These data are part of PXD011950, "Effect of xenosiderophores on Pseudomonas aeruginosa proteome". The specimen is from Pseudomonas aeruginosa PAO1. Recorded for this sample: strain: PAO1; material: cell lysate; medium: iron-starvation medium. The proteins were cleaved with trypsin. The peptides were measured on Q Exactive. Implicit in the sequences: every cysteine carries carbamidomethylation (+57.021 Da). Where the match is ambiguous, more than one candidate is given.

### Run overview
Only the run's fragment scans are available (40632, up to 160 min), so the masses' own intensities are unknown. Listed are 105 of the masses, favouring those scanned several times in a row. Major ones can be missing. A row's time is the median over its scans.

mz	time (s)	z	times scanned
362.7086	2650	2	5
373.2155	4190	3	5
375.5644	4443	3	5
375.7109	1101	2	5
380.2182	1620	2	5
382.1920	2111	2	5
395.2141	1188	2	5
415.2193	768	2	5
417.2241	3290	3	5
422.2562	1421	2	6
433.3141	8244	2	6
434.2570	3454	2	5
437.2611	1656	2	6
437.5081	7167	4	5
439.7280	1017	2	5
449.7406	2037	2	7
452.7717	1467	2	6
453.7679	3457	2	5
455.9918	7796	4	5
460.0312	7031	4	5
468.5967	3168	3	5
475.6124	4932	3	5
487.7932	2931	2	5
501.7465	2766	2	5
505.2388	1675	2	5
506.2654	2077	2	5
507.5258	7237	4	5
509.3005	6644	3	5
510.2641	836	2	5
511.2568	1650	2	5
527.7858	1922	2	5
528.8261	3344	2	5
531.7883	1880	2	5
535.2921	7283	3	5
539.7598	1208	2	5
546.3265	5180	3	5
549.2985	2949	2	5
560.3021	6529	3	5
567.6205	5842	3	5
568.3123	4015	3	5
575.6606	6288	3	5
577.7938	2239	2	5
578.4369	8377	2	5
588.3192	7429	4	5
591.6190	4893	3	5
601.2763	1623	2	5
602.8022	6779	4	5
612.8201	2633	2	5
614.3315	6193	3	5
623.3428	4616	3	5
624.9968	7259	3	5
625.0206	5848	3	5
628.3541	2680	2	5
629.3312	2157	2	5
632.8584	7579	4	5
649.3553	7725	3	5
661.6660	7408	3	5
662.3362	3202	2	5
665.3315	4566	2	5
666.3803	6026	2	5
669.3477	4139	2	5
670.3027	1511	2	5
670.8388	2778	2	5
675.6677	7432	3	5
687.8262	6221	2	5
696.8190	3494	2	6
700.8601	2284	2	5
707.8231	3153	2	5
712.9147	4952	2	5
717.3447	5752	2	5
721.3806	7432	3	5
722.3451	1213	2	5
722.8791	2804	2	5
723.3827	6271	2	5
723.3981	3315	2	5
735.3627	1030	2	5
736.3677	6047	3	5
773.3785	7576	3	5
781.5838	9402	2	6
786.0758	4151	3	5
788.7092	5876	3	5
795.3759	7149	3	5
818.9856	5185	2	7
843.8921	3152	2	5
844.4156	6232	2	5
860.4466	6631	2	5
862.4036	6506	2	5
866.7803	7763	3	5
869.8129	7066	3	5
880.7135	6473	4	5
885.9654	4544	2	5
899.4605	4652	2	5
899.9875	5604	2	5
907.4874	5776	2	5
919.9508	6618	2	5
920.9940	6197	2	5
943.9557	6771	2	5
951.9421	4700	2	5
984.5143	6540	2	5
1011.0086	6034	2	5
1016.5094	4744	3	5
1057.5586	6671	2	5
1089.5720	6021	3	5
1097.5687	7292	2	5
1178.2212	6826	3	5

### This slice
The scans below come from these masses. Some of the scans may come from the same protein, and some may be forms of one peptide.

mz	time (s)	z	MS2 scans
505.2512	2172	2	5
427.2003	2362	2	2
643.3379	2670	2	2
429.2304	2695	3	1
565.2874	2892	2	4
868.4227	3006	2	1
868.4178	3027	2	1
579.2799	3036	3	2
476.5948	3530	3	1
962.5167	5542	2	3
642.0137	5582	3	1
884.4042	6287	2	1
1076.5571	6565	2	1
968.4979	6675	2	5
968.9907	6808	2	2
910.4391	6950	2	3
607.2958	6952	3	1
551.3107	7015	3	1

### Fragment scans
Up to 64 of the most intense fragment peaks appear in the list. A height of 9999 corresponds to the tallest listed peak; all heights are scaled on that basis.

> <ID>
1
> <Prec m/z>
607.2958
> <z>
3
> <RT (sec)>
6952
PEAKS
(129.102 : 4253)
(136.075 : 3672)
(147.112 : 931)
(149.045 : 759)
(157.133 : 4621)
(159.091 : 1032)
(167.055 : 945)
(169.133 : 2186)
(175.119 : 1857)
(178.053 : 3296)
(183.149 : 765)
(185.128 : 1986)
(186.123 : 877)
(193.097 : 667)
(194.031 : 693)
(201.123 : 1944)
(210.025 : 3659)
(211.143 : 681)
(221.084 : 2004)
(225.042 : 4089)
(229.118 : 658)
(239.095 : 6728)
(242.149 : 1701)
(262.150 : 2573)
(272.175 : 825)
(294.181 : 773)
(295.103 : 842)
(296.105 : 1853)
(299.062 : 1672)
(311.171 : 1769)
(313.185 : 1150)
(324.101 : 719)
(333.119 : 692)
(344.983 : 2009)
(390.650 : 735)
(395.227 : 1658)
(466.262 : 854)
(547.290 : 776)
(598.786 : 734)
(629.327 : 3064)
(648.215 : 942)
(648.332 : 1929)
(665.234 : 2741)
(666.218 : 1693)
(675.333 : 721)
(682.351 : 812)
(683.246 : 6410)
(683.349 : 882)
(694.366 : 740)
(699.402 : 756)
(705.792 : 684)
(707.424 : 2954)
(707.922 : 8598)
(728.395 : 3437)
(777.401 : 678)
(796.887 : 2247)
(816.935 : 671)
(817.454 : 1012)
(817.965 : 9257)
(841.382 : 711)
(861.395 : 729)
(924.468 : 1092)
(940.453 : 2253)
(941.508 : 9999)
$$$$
Fragment ions: 129.102 y1-H2O; 136.075 imm. Y; 147.112 y1; 294.181 y2; 296.105 a2; 311.171 internal NPV; 313.185 internal VNV; 324.101 b2; 395.227 y3; 466.262 y4; 629.327 y5; 665.234 b6-H2O; 666.218 b6-NH3; 683.246 b6; 728.395 y6; 941.508 y8
Hits:
* CYGSTNPVNVVYATFK (almost certain, 99%)

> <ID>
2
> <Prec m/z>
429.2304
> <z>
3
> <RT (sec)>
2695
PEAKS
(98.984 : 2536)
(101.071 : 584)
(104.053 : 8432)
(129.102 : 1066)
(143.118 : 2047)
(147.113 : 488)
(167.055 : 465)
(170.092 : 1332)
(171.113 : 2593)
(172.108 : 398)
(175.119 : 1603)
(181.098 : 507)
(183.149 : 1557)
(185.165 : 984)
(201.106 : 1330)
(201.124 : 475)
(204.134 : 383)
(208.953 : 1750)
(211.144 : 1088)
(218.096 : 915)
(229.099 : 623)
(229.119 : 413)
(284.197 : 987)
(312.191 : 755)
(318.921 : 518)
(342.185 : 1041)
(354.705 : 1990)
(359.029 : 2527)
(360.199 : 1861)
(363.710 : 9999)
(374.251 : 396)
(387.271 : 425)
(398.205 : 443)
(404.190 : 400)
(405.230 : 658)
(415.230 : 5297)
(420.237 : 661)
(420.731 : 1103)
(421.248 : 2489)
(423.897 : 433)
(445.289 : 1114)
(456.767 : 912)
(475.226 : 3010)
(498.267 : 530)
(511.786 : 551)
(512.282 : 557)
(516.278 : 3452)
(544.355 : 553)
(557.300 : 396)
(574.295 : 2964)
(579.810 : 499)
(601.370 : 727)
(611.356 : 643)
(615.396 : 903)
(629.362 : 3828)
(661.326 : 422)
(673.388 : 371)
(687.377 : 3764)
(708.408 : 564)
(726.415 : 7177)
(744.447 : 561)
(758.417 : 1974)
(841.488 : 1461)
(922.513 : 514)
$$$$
Fragment ions: 101.071 imm. Q; 104.053 imm. M; 175.119 y1; 218.096 a2; 374.251 y3; 421.248 y8^2; 445.289 y4; 456.767 y9^2; 511.786 y10-H2O^2; 512.282 y10-NH3^2; 544.355 y5; 615.396 y6; 841.488 y8
Hits:
* NMQAPEAVAAKR (highly likely, 90%)

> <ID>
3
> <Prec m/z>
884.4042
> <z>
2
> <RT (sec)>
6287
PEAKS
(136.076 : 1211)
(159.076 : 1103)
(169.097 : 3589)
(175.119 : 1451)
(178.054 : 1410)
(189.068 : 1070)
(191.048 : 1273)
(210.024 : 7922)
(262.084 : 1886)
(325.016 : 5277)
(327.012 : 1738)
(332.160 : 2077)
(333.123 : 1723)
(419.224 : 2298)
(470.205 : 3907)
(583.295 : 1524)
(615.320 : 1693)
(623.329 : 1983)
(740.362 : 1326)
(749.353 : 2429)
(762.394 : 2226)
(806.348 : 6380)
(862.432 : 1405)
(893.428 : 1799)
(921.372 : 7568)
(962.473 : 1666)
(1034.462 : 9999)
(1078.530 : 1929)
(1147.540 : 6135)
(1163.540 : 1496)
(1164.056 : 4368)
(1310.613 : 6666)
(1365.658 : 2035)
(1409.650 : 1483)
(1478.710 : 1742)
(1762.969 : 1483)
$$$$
Fragment ions: 136.076 imm. Y; 159.076 internal GT; 169.097 internal PA; 175.119 y1; 189.068 b2; 332.160 internal PAY; 806.348 y7; 921.372 y8; 962.473 b9; 1034.462 y9; 1147.540 y10; 1310.613 y11; 1478.710 y13
Hits:
* MGTPAYLIDGAEDMQR (almost certain, 99%)

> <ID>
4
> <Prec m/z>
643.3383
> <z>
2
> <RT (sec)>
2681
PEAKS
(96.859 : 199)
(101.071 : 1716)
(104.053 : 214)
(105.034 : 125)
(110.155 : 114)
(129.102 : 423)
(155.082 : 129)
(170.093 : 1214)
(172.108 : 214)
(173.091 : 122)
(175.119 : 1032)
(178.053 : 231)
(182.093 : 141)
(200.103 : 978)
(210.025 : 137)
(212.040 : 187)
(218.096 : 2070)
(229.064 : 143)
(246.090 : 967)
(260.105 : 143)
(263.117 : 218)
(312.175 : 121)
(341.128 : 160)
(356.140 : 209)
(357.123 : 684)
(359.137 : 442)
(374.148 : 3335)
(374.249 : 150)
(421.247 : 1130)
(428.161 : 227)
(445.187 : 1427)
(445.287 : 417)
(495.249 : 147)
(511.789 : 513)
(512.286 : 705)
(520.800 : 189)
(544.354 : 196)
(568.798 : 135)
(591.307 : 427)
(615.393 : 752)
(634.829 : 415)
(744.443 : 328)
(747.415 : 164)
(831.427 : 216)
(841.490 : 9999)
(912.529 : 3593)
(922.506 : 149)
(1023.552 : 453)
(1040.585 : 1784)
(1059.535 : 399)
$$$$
Same neutral mass as scan 2, at another charge and at about the same time. Shared peaks include that scan's y1, y3, y4, y5, y6, y8 and y8^2.
Fragment ions: 101.071 imm. Q; 104.053 imm. M; 172.108 internal QA-CO; 175.119 y1; 200.103 internal QA; 218.096 a2; 229.064 b2-NH3; 246.090 b2; 260.105 internal MQ; 356.140 b3-H2O; 357.123 b3-NH3; 374.148 b3; 374.249 y3; 421.247 y8^2; 428.161 b4-NH3; 445.187 b4; 445.287 y4; 511.789 y10-H2O^2; 512.286 y10-NH3^2; 520.800 y10^2; 544.354 y5; 615.393 y6; 634.829 prec-NH3^2; 744.443 y7; 841.490 y8; 912.529 y9; 1023.552 y10-NH3; 1040.585 y10
Hits:
* NMQAPEAVAAKR (almost certain, 99%)

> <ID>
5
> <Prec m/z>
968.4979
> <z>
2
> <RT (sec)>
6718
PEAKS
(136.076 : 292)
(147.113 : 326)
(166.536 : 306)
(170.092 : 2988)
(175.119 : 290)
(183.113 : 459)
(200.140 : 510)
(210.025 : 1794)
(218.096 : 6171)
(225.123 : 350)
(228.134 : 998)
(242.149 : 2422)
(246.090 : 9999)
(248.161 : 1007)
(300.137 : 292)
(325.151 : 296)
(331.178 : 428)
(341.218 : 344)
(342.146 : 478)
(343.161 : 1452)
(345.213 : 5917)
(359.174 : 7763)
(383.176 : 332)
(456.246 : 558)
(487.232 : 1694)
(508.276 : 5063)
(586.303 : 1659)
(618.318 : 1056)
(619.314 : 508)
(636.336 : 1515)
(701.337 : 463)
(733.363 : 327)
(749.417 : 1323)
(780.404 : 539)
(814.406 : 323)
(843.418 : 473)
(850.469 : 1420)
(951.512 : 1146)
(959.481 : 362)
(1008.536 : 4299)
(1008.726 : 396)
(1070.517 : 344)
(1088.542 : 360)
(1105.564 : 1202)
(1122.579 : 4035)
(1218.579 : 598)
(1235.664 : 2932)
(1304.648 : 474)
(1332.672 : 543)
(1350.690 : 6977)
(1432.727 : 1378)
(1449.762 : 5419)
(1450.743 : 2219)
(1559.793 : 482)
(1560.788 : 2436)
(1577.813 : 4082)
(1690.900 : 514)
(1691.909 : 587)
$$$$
Fragment ions: 136.076 imm. Y; 147.113 y1; 200.140 internal QV-CO; 218.096 a2; 228.134 internal QV; 242.149 internal IQ; 246.090 b2; 248.161 y2; 331.178 a3; 341.218 internal IQV; 342.146 b3-NH3; 343.161 internal QVD; 345.213 y3; 359.174 b3; 456.246 internal IQVD; 487.232 b4; 508.276 y4; 586.303 b5; 618.318 y5-H2O; 619.314 y5-NH3; 636.336 y5; 749.417 y6; 780.404 y14-H2O^2; 814.406 b7; 850.469 y7; 951.512 y8; 959.481 prec-H2O^2; 1008.536 y9; 1105.564 y10-NH3; 1122.579 y10; 1235.664 y11; 1332.672 y12-H2O; 1350.690 y12; 1432.727 y13-NH3; 1449.762 y13; 1559.793 y14-H2O; 1560.788 y14-NH3; 1577.813 y14; 1690.900 y15; 1691.909 y15 M+1
Hits:
* NMIQVDLNGTTLQYPTK (almost certain, 99%)

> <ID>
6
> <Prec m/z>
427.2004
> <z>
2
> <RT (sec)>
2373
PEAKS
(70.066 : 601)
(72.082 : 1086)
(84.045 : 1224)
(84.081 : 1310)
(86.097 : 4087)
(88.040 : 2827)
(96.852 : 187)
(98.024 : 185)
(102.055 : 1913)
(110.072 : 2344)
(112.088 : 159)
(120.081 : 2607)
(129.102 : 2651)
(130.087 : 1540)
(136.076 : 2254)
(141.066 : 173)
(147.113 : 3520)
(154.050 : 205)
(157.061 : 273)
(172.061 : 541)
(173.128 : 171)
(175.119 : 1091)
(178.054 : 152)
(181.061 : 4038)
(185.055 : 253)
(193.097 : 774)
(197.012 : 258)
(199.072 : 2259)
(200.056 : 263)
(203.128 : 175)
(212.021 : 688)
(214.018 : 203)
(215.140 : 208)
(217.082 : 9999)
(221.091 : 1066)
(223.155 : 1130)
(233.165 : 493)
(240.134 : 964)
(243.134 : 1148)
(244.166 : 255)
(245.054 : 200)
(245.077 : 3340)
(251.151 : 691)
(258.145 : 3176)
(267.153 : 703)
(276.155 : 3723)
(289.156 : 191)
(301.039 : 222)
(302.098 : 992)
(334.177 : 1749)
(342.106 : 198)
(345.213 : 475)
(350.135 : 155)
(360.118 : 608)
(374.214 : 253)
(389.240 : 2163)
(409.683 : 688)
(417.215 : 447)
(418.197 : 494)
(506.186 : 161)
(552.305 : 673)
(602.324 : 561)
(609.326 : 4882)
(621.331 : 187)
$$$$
Fragment ions: 84.045 imm. E-H2O; 84.081 imm. K-NH3; 86.097 imm. L/I; 88.040 a1; 102.055 imm. E; 129.102 y1-H2O; 130.087 y1-NH3; 136.076 imm. Y; 147.113 y1; 193.097 internal GY-CO; 215.140 internal IE-CO; 217.082 a2; 221.091 internal GY; 243.134 internal IE; 245.077 b2; 258.145 y2-H2O; 276.155 y2; 302.098 b3; 334.177 internal GYI; 350.135 internal EGY; 389.240 y3; 418.197 prec-H2O^2; 552.305 y4; 609.326 y5
Hits:
* DEGYIEK (almost certain, 99%)

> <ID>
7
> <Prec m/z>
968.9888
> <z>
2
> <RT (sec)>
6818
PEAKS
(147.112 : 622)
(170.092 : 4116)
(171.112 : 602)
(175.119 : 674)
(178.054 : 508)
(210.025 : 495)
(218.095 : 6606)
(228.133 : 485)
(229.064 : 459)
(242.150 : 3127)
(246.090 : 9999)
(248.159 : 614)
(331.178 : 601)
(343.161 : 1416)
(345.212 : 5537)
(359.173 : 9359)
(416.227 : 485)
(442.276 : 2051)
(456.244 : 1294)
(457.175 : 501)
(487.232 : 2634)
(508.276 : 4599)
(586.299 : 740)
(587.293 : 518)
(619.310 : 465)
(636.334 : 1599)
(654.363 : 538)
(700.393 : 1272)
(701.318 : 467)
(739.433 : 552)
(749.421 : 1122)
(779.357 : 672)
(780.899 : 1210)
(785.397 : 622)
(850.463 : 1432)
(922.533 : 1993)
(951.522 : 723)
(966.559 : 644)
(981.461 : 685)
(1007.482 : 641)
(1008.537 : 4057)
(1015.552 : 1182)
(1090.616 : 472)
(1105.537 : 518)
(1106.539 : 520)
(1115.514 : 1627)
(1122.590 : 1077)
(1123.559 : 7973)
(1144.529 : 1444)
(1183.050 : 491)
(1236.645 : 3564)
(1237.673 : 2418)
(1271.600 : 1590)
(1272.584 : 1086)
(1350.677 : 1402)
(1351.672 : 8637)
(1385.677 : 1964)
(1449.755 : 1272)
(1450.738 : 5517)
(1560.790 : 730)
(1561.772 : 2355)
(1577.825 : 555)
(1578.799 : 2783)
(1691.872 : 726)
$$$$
Compared with scan 5, this peptide measures about 0.98 Da heavier. Shared peaks include that scan's y2, y3, y4, y5, y6, y7, y8 and y9. Moved by the same mass: that scan's y10 to 1123.559, y11 to 1236.645, y12 to 1351.672, y13 to 1450.738, y14 to 1578.799.
Fragment ions: 147.112 y1; 218.095 a2; 228.133 internal QV; 229.064 b2-NH3; 242.150 internal IQ; 246.090 b2; 248.159 y2; 331.178 a3; 343.161 internal QVD; 345.212 y3; 359.173 b3; 456.244 internal IQVD; 487.232 b4; 508.276 y4; 586.299 b5; 619.310 y5-NH3; 636.334 y5; 701.318 b6; 749.421 y6; 780.899 y14-H2O^2; 850.463 y7; 951.522 y8; 1008.537 y9; 1105.537 y10-H2O; 1106.539 y10-NH3; 1123.559 y10; 1236.645 y11; 1351.672 y12; 1450.738 y13; 1560.790 y14-H2O; 1561.772 y14-NH3; 1578.799 y14; 1691.872 y15
Hits:
* NMIQVDLN[+0.9840]GTTLQYPTK (almost certain, 99%)

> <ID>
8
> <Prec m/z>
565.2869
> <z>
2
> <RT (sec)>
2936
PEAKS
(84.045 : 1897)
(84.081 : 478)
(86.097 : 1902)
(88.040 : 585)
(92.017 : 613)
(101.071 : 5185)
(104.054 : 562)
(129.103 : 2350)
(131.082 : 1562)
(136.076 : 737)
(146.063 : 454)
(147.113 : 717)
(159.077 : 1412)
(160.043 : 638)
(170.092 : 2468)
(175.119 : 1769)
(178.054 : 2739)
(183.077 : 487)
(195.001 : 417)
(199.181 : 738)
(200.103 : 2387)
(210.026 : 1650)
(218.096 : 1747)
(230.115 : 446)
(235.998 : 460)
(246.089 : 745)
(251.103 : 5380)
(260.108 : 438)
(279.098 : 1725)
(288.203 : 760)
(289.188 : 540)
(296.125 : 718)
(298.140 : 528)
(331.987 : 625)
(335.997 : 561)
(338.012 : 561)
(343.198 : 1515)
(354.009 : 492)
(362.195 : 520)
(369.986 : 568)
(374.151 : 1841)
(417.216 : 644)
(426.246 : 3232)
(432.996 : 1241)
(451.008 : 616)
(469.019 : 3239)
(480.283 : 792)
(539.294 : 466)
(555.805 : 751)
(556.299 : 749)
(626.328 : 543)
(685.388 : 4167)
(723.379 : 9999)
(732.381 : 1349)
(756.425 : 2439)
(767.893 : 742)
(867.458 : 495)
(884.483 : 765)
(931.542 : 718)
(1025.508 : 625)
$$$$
Relative to scan 4, this peptide measures about 156.10 Da lighter. Shared peaks include scan 4's b2 and b3. Shifted by that mass, divided by the ion's charge: that scan's y4 to 289.188 (y3 here), y8 to 685.388 (y7 here), y8^2 to 343.198 (y7^2 here), y9 to 756.425 (y8 here), y10 to 884.483 (y9 here).
Fragment ions: 84.045 imm. E-H2O; 84.081 imm. K-NH3; 101.071 imm. Q; 104.054 imm. M; 129.103 y1-H2O; 147.113 y1; 218.096 a2; 246.089 b2; 289.188 y3; 343.198 y7^2; 374.151 b3; 685.388 y7; 756.425 y8; 867.458 y9-NH3; 884.483 y9
Hits:
* NMQAPEAVAAK (almost certain, 99%)

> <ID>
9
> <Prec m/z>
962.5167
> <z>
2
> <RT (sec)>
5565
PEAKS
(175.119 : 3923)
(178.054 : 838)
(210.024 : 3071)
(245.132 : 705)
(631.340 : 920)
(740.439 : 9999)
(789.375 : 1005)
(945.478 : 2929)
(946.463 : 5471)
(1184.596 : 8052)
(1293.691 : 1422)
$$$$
Fragment ions: 175.119 y1; 245.132 b2; 631.340 b5; 740.439 y6; 1184.596 b11; 1293.691 y12
Hits:
* MLVMRPAQAADLPQVQR (highly likely, 90%)

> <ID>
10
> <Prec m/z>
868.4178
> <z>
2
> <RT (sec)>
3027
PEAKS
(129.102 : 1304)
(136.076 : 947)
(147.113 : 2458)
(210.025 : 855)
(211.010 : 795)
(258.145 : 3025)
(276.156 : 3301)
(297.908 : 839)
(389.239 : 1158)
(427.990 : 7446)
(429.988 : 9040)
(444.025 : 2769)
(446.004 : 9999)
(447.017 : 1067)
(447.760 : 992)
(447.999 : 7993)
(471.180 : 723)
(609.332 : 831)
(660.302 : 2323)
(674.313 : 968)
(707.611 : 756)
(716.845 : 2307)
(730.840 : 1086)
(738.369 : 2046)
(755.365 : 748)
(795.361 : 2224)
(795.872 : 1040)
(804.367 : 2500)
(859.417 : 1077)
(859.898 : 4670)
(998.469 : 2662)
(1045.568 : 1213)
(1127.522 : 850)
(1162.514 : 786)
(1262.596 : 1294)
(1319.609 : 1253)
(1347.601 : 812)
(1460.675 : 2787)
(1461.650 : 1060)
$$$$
Relative to scan 6, the neutral mass is about 882.43 Da heavier. The peaks in common include scan 6's y1, y2, y3 and y5. Moved by the same mass: that scan's b2 to 1127.522 (b9 here).
Fragment ions: 129.102 y1-H2O; 136.076 imm. Y; 147.113 y1; 258.145 y2-H2O; 276.156 y2; 389.239 y3; 471.180 b4; 609.332 y5; 730.840 b12^2; 738.369 y6; 795.361 b13^2; 859.417 prec-H2O^2; 859.898 prec-NH3^2; 998.469 b8; 1127.522 b9; 1347.601 b11; 1460.675 b12
Hits:
* [+42.0106]-ANNEQKRDEGYIEK (highly likely, 90%)

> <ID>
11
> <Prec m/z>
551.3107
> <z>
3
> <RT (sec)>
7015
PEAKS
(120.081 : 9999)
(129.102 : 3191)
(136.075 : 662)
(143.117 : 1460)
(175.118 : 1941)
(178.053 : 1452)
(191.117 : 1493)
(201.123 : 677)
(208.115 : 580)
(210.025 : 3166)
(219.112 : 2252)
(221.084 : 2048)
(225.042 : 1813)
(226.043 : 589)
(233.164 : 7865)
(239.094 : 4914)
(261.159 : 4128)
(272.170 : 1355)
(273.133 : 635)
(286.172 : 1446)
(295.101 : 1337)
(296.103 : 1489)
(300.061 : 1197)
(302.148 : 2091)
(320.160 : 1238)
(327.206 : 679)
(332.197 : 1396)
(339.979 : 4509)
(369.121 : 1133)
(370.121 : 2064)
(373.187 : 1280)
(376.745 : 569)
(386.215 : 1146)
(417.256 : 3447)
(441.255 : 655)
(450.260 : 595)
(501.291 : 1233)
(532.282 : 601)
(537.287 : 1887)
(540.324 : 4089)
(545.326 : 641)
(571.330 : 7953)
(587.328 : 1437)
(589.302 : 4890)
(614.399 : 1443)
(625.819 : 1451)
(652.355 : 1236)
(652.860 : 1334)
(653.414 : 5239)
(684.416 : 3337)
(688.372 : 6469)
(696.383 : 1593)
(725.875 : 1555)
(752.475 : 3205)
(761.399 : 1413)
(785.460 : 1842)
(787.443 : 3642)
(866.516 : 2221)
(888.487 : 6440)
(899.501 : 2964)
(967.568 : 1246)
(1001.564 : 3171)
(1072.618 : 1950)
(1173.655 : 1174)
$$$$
Fragment ions: 120.081 imm. F; 175.118 y1; 191.117 internal FA-CO; 201.123 internal TV; 219.112 internal FA; 233.164 a2; 261.159 b2; 302.148 internal AFT-H2O; 320.160 internal AFT; 332.197 b3; 417.256 y4; 501.291 y10^2; 532.282 y5; 587.328 y12^2; 589.302 y6; 652.355 y13-NH3^2; 652.860 y13-NH3^2 M+1; 688.372 y7; 696.383 y14^2; 761.399 y15-NH3^2; 787.443 y8; 888.487 y9; 1001.564 y10; 1173.655 y12
Hits:
* IFAFTALTVVGDGKGR (almost certain, 99%)

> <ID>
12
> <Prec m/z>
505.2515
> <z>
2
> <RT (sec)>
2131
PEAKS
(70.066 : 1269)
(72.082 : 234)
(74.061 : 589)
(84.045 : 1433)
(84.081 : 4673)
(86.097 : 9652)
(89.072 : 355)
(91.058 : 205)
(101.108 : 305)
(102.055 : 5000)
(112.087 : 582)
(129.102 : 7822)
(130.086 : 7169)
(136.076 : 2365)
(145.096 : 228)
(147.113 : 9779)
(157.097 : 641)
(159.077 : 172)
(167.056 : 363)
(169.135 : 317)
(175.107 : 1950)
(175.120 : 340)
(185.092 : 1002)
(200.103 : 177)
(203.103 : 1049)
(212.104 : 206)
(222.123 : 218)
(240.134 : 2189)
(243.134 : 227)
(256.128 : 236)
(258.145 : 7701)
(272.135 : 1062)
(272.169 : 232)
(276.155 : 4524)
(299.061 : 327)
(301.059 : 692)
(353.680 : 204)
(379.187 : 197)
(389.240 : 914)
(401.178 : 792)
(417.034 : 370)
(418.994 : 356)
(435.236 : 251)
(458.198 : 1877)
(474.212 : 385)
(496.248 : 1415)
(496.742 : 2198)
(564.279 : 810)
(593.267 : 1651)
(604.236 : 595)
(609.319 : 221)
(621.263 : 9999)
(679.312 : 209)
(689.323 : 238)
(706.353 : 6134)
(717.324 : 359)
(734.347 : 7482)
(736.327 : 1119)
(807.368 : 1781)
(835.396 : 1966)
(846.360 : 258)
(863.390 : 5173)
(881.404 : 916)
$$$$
Relative to scan 6, the neutral mass is about 156.10 Da heavier. Shared peaks include that scan's y1, y2, y3 and y5. Moved by the same mass: that scan's b2 to 401.178 (b3 here), b3 to 458.198 (b4 here).
Fragment ions: 84.045 imm. E-H2O; 84.081 imm. K-NH3; 86.097 imm. L/I; 101.108 imm. K; 102.055 imm. E; 112.087 imm. R-NH3; 129.102 y1-H2O; 130.086 y1-NH3; 136.076 imm. Y; 147.113 y1; 243.134 internal IE; 258.145 y2-H2O; 272.135 b2; 276.155 y2; 389.240 y3; 401.178 b3; 458.198 b4; 496.248 prec-H2O^2; 496.742 prec-NH3^2; 593.267 a5; 604.236 b5-NH3; 609.319 y5; 621.263 b5; 706.353 a6; 717.324 b6-NH3; 734.347 b6; 835.396 a7; 846.360 b7-NH3; 863.390 b7
Hits:
* RDEGYIEK (almost certain, 99%)

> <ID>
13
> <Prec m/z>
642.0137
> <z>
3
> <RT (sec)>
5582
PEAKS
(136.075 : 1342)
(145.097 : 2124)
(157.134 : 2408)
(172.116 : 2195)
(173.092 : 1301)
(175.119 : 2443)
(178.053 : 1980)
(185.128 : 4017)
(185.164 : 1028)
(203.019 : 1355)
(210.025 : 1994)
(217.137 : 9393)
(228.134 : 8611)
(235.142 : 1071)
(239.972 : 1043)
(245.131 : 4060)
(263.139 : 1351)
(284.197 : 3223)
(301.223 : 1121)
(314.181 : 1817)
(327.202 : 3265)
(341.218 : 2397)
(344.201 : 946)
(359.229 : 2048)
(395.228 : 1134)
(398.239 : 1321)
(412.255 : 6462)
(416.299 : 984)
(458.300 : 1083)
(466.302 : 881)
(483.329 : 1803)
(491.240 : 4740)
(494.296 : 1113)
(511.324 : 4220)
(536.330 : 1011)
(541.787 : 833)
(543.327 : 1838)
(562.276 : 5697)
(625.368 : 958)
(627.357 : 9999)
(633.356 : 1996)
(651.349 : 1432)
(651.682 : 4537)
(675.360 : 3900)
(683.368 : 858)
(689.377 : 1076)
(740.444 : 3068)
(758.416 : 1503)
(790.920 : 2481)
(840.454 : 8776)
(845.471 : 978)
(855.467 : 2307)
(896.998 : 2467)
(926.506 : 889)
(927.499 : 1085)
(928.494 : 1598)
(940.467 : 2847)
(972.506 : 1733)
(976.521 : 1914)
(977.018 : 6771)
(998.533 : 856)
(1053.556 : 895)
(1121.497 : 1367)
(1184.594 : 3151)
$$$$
The same neutral mass as scan 9, in a different charge state and at about the same time. Recurring here: scan 9's b2, b11, y1 and y6.
Fragment ions: 175.119 y1; 217.137 a2; 245.131 b2; 314.181 y5^2; 344.201 b3; 627.357 y5; 740.444 y6; 790.920 y14^2; 840.454 y15^2; 855.467 y7; 896.998 y16^2; 926.506 y8; 927.499 b8; 998.533 b9; 1184.594 b11
Hits:
* MLVMRPAQAADLPQVQR (almost certain, 99%)

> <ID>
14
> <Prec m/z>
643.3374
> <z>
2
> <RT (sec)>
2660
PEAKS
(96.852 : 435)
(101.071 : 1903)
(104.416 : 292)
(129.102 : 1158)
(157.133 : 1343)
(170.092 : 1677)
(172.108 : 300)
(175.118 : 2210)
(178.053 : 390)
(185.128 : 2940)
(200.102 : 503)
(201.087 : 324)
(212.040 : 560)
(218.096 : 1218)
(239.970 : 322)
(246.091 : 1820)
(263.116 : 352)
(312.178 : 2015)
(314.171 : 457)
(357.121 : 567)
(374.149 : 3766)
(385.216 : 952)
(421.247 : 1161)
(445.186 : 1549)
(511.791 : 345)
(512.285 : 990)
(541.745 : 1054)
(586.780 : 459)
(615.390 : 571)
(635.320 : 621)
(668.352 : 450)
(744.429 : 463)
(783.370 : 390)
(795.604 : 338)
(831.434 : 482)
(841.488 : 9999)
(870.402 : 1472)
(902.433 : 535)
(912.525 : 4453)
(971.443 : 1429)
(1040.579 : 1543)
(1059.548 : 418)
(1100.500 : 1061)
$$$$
The same precursor as scan 4 and at about the same time. Recurring here: scan 4's b4, y1, y6, y7, y8, y8^2, y9 and y10.
Fragment ions: 101.071 imm. Q; 172.108 internal QA-CO; 175.118 y1; 200.102 internal QA; 201.087 internal EA; 218.096 a2; 246.091 b2; 357.121 b3-NH3; 374.149 b3; 421.247 y8^2; 445.186 b4; 511.791 y10-H2O^2; 512.285 y10-NH3^2; 615.390 y6; 744.429 y7; 841.488 y8; 912.525 y9; 1040.579 y10
Hits:
* NMQAPEAVAAKR (almost certain, 99%)
Probable second peptide in the scan: LAETSDLQDHR (2+), giving 185.128 b2; 312.178 y2; 314.171 b3; 783.370 y6; 870.402 y7; 1100.500 y9

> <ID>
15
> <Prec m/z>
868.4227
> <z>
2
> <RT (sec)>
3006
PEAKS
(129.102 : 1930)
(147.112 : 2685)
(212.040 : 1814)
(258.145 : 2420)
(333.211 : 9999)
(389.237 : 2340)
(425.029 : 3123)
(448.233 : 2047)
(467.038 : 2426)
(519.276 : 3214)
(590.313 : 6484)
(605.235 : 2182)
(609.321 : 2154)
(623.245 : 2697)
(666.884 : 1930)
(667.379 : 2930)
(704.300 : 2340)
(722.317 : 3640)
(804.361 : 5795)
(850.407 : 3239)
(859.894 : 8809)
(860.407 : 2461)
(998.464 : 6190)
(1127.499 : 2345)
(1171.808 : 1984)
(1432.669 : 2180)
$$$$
The same precursor as scan 10 and at about the same time. Shared peaks include that scan's b8, b9, y1, y3 and y5.
Fragment ions: 129.102 y1-H2O; 147.112 y1; 258.145 y2-H2O; 389.237 y3; 609.321 y5; 859.894 prec-NH3^2; 998.464 b8; 1127.499 b9
Hits:
* [+42.0106]-ANNEQKRDEGYIEK (highly likely, 85%)

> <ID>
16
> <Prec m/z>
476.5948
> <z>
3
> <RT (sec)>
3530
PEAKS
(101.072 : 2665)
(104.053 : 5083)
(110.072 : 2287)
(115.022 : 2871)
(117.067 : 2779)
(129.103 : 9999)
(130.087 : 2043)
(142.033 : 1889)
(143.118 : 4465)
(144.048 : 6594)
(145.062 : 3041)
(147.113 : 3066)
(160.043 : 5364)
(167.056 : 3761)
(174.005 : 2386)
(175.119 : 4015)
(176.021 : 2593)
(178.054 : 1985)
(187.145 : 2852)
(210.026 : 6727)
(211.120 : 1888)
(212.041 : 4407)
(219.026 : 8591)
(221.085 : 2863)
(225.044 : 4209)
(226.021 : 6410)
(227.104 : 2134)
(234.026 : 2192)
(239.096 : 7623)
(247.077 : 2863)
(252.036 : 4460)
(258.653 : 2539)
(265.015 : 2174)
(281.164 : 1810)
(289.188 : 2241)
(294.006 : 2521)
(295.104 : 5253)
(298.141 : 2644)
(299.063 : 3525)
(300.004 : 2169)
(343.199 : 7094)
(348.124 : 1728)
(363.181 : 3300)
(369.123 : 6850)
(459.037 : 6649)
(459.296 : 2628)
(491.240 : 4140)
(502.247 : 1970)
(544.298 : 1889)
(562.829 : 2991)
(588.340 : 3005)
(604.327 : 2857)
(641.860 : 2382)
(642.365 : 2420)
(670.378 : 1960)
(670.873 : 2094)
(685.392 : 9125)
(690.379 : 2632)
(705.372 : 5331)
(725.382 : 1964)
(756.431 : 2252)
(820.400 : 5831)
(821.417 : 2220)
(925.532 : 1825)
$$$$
Against scan 8, the neutral mass is about 298.20 Da heavier. Shared peaks include scan 8's y1, y3, y7, y7^2 and y8. Shifted by that mass: scan 8's b2 to 544.298 (b5 here).
Fragment ions: 101.072 imm. Q; 104.053 imm. M; 129.103 y1-H2O; 130.087 y1-NH3; 143.118 a2; 147.113 y1; 289.188 y3; 343.199 y7^2; 459.296 y5; 544.298 b5; 588.340 y6; 685.392 y7; 725.382 b7-H2O; 756.431 y8
Hits:
* GLKNMQAPEAVAAK (almost certain, 99%)

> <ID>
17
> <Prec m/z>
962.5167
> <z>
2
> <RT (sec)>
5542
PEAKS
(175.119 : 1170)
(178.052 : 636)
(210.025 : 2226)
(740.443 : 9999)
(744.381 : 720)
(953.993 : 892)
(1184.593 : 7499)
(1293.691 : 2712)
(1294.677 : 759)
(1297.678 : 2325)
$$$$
The same precursor as scan 9 and at about the same time. Recurring here: that scan's b11, y1, y6 and y12.
Fragment ions: 175.119 y1; 740.443 y6; 1184.593 b11; 1293.691 y12; 1297.678 b12
Hits:
* MLVMRPAQAADLPQVQR (highly likely, 90%)

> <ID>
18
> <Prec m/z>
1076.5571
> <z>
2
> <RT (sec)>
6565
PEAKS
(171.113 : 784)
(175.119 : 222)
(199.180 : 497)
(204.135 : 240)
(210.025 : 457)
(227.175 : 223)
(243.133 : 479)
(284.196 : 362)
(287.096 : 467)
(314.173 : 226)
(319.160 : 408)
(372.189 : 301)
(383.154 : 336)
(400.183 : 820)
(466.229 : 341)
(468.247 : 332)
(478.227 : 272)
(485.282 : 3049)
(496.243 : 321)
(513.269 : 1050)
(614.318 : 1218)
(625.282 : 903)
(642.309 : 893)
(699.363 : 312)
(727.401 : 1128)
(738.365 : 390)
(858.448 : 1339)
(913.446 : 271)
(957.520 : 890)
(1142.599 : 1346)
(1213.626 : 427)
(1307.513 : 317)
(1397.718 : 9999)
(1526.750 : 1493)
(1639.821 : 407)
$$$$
Fragment ions: 171.113 internal LG; 175.119 y1; 199.180 a2; 227.175 b2; 243.133 internal LE; 284.196 b3; 287.096 internal GND; 400.183 internal LGND; 468.247 y4-NH3; 485.282 y4; 496.243 b5-NH3; 513.269 b5; 614.318 y5; 699.363 y13^2; 727.401 y6; 738.365 b7-NH3; 858.448 y7; 957.520 y8; 1142.599 y10; 1213.626 y11; 1397.718 y13; 1526.750 y14; 1639.821 y15
Hits:
* ILGNDLEPSAGQVMLEPNVR (almost certain, 99%)

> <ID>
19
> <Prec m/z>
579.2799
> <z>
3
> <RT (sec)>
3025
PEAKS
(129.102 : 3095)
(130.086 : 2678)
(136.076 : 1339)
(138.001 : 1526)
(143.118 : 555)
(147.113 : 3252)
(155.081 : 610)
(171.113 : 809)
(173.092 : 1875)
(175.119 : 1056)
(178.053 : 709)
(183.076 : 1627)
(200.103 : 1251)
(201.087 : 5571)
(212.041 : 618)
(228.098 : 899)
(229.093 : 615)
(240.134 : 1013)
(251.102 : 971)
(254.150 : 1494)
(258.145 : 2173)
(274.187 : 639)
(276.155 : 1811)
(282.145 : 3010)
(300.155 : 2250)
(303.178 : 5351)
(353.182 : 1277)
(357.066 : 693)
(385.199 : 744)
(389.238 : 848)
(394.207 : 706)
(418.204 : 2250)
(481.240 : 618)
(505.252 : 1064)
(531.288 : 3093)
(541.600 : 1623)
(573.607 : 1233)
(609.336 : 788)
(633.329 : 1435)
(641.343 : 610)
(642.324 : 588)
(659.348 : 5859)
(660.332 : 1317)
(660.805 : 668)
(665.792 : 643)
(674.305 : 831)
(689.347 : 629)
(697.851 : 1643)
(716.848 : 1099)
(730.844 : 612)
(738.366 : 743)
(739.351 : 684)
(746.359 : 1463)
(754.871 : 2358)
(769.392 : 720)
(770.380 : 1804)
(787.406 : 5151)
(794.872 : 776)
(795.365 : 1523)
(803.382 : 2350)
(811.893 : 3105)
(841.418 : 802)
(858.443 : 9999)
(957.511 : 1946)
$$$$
Same neutral mass as scan 10, at another charge and at about the same time. Shared peaks include scan 10's b12^2, b13^2, y1, y2, y3 and y6.
Fragment ions: 129.102 y1-H2O; 130.086 y1-NH3; 136.076 imm. Y; 147.113 y1; 200.103 a2; 228.098 b2; 258.145 y2-H2O; 276.155 y2; 389.238 y3; 505.252 y8^2; 541.600 y13^3; 573.607 prec-NH3^3; 633.329 y10^2; 665.792 b11-NH3^2; 674.305 b11^2; 697.851 y11^2; 730.844 b12^2; 738.366 y6; 746.359 y12-NH3^2; 754.871 y12^2; 795.365 b13^2; 803.382 y13-NH3^2; 811.893 y13^2
Hits:
* [+42.0106]-ANNEQKRDEGYIEK (almost certain, 99%)

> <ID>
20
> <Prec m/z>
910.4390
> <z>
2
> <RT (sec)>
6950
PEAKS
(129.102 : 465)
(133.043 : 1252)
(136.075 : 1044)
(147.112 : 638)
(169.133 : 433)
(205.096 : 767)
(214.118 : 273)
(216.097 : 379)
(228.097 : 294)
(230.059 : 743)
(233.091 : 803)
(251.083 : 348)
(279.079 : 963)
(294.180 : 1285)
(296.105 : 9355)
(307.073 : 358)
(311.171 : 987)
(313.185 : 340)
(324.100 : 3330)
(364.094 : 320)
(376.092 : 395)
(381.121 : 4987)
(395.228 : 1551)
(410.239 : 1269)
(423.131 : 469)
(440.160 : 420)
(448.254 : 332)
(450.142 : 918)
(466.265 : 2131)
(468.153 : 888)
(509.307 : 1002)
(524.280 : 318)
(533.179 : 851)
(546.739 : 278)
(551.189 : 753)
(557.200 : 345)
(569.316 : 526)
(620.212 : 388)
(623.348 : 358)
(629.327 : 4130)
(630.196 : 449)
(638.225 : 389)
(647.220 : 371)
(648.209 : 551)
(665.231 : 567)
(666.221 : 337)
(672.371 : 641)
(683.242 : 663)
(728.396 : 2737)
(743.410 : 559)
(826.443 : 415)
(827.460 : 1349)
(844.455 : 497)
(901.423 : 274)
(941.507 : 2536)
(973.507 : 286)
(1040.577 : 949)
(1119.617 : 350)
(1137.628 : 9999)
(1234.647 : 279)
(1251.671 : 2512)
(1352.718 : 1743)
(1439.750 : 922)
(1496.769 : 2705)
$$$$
Same neutral mass as scan 1, at another charge and at about the same time. The peaks in common include that scan's b6, y1, y2, y3, y4, y5, y6 and y8.
Fragment ions: 129.102 y1-H2O; 133.043 a1; 136.075 imm. Y; 147.112 y1; 214.118 internal VN; 216.097 internal TN; 294.180 y2; 296.105 a2; 311.171 internal NPV; 313.185 internal VNV; 324.100 b2; 381.121 b3; 395.228 y3; 410.239 internal PVNV; 440.160 a4; 448.254 y4-H2O; 450.142 b4-H2O; 466.265 y4; 468.153 b4; 509.307 internal PVNVV; 551.189 b5-H2O; 569.316 y10^2; 629.327 y5; 665.231 b6-H2O; 666.221 b6-NH3; 672.371 internal PVNVVY; 683.242 b6; 728.396 y6; 827.460 y7; 901.423 prec-H2O^2; 941.507 y8; 1040.577 y9; 1119.617 y10-H2O; 1137.628 y10; 1234.647 y11-NH3; 1251.671 y11; 1352.718 y12; 1439.750 y13; 1496.769 y14
Hits:
* CYGSTNPVNVVYATFK (almost certain, 99%)

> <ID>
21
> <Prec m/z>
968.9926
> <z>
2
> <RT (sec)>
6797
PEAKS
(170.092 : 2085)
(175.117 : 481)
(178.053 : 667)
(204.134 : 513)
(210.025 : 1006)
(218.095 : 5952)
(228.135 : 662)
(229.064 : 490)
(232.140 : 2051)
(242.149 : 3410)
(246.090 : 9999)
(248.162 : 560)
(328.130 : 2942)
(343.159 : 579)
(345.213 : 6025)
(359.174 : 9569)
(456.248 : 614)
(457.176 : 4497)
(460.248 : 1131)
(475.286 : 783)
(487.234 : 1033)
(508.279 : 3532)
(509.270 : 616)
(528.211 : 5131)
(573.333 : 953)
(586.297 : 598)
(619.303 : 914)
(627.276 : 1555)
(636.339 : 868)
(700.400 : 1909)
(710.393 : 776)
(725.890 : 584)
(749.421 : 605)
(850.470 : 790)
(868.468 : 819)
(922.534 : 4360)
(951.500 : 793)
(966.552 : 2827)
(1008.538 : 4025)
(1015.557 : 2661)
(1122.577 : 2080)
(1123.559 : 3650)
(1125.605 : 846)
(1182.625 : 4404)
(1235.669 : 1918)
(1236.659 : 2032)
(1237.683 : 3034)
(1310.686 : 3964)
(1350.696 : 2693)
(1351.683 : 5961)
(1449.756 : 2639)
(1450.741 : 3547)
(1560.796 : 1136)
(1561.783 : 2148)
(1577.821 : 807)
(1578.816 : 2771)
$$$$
Same precursor as scan 7 and at about the same time. The peaks in common include scan 7's y7, y8, y9, y10, y11, y12, y13 and y14.
Fragment ions: 218.095 a2; 228.135 internal QV; 229.064 b2-NH3; 242.149 internal IQ; 246.090 b2; 248.162 y2; 345.213 y3; 359.174 b3; 456.248 internal IQVD; 487.234 b4; 508.279 y4; 586.297 b5; 619.303 y5-NH3; 636.339 y5; 749.421 y6; 850.470 y7; 951.500 y8; 1008.538 y9; 1123.559 y10; 1236.659 y11; 1351.683 y12; 1450.741 y13; 1560.796 y14-H2O; 1561.783 y14-NH3; 1578.816 y14
Hits:
* NMIQVDLN[+0.9840]GTTLQYPTK (highly likely, 95%)

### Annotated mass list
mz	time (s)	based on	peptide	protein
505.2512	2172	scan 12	RDEGYIEK	rpsE
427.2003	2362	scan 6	DEGYIEK	rpsE
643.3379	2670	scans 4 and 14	NMQAPEAVAAKR	rpsE
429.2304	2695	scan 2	NMQAPEAVAAKR	rpsE
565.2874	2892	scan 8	NMQAPEAVAAK	rpsE
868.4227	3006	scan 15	[+42.0106]-ANNEQKRDEGYIEK	rpsE
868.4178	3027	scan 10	[+42.0106]-ANNEQKRDEGYIEK	rpsE
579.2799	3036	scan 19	[+42.0106]-ANNEQKRDEGYIEK	rpsE
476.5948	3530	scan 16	GLKNMQAPEAVAAK	rpsE
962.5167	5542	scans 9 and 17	MLVMRPAQAADLPQVQR	astA
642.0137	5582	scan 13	MLVMRPAQAADLPQVQR	astA
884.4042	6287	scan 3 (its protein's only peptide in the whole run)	MGTPAYLIDGAEDMQR	ispH (rests on one peptide)
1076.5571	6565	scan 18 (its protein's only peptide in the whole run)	ILGNDLEPSAGQVMLEPNVR	Probable ATP-binding protein YbiT (Q9I2E0) (rests on one peptide)
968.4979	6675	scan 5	NMIQVDLNGTTLQYPTK	rpsE
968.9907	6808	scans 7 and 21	NMIQVDLN[+0.9840]GTTLQYPTK	rpsE
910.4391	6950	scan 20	CYGSTNPVNVVYATFK	rpsE
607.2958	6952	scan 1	CYGSTNPVNVVYATFK	rpsE
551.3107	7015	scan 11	IFAFTALTVVGDGKGR	rpsE

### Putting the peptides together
- Scans 1, 2, 4, 5, 6, 7, 8, 10, 11, 12, 14, 15, 16, 19, 20 and 21: 9 peptides of Small ribosomal subunit protein uS5 (rpsE, Q9HWF2). These scans cover residues 2-15, 31-46, 71-87 and 128-158 of its 166 residues.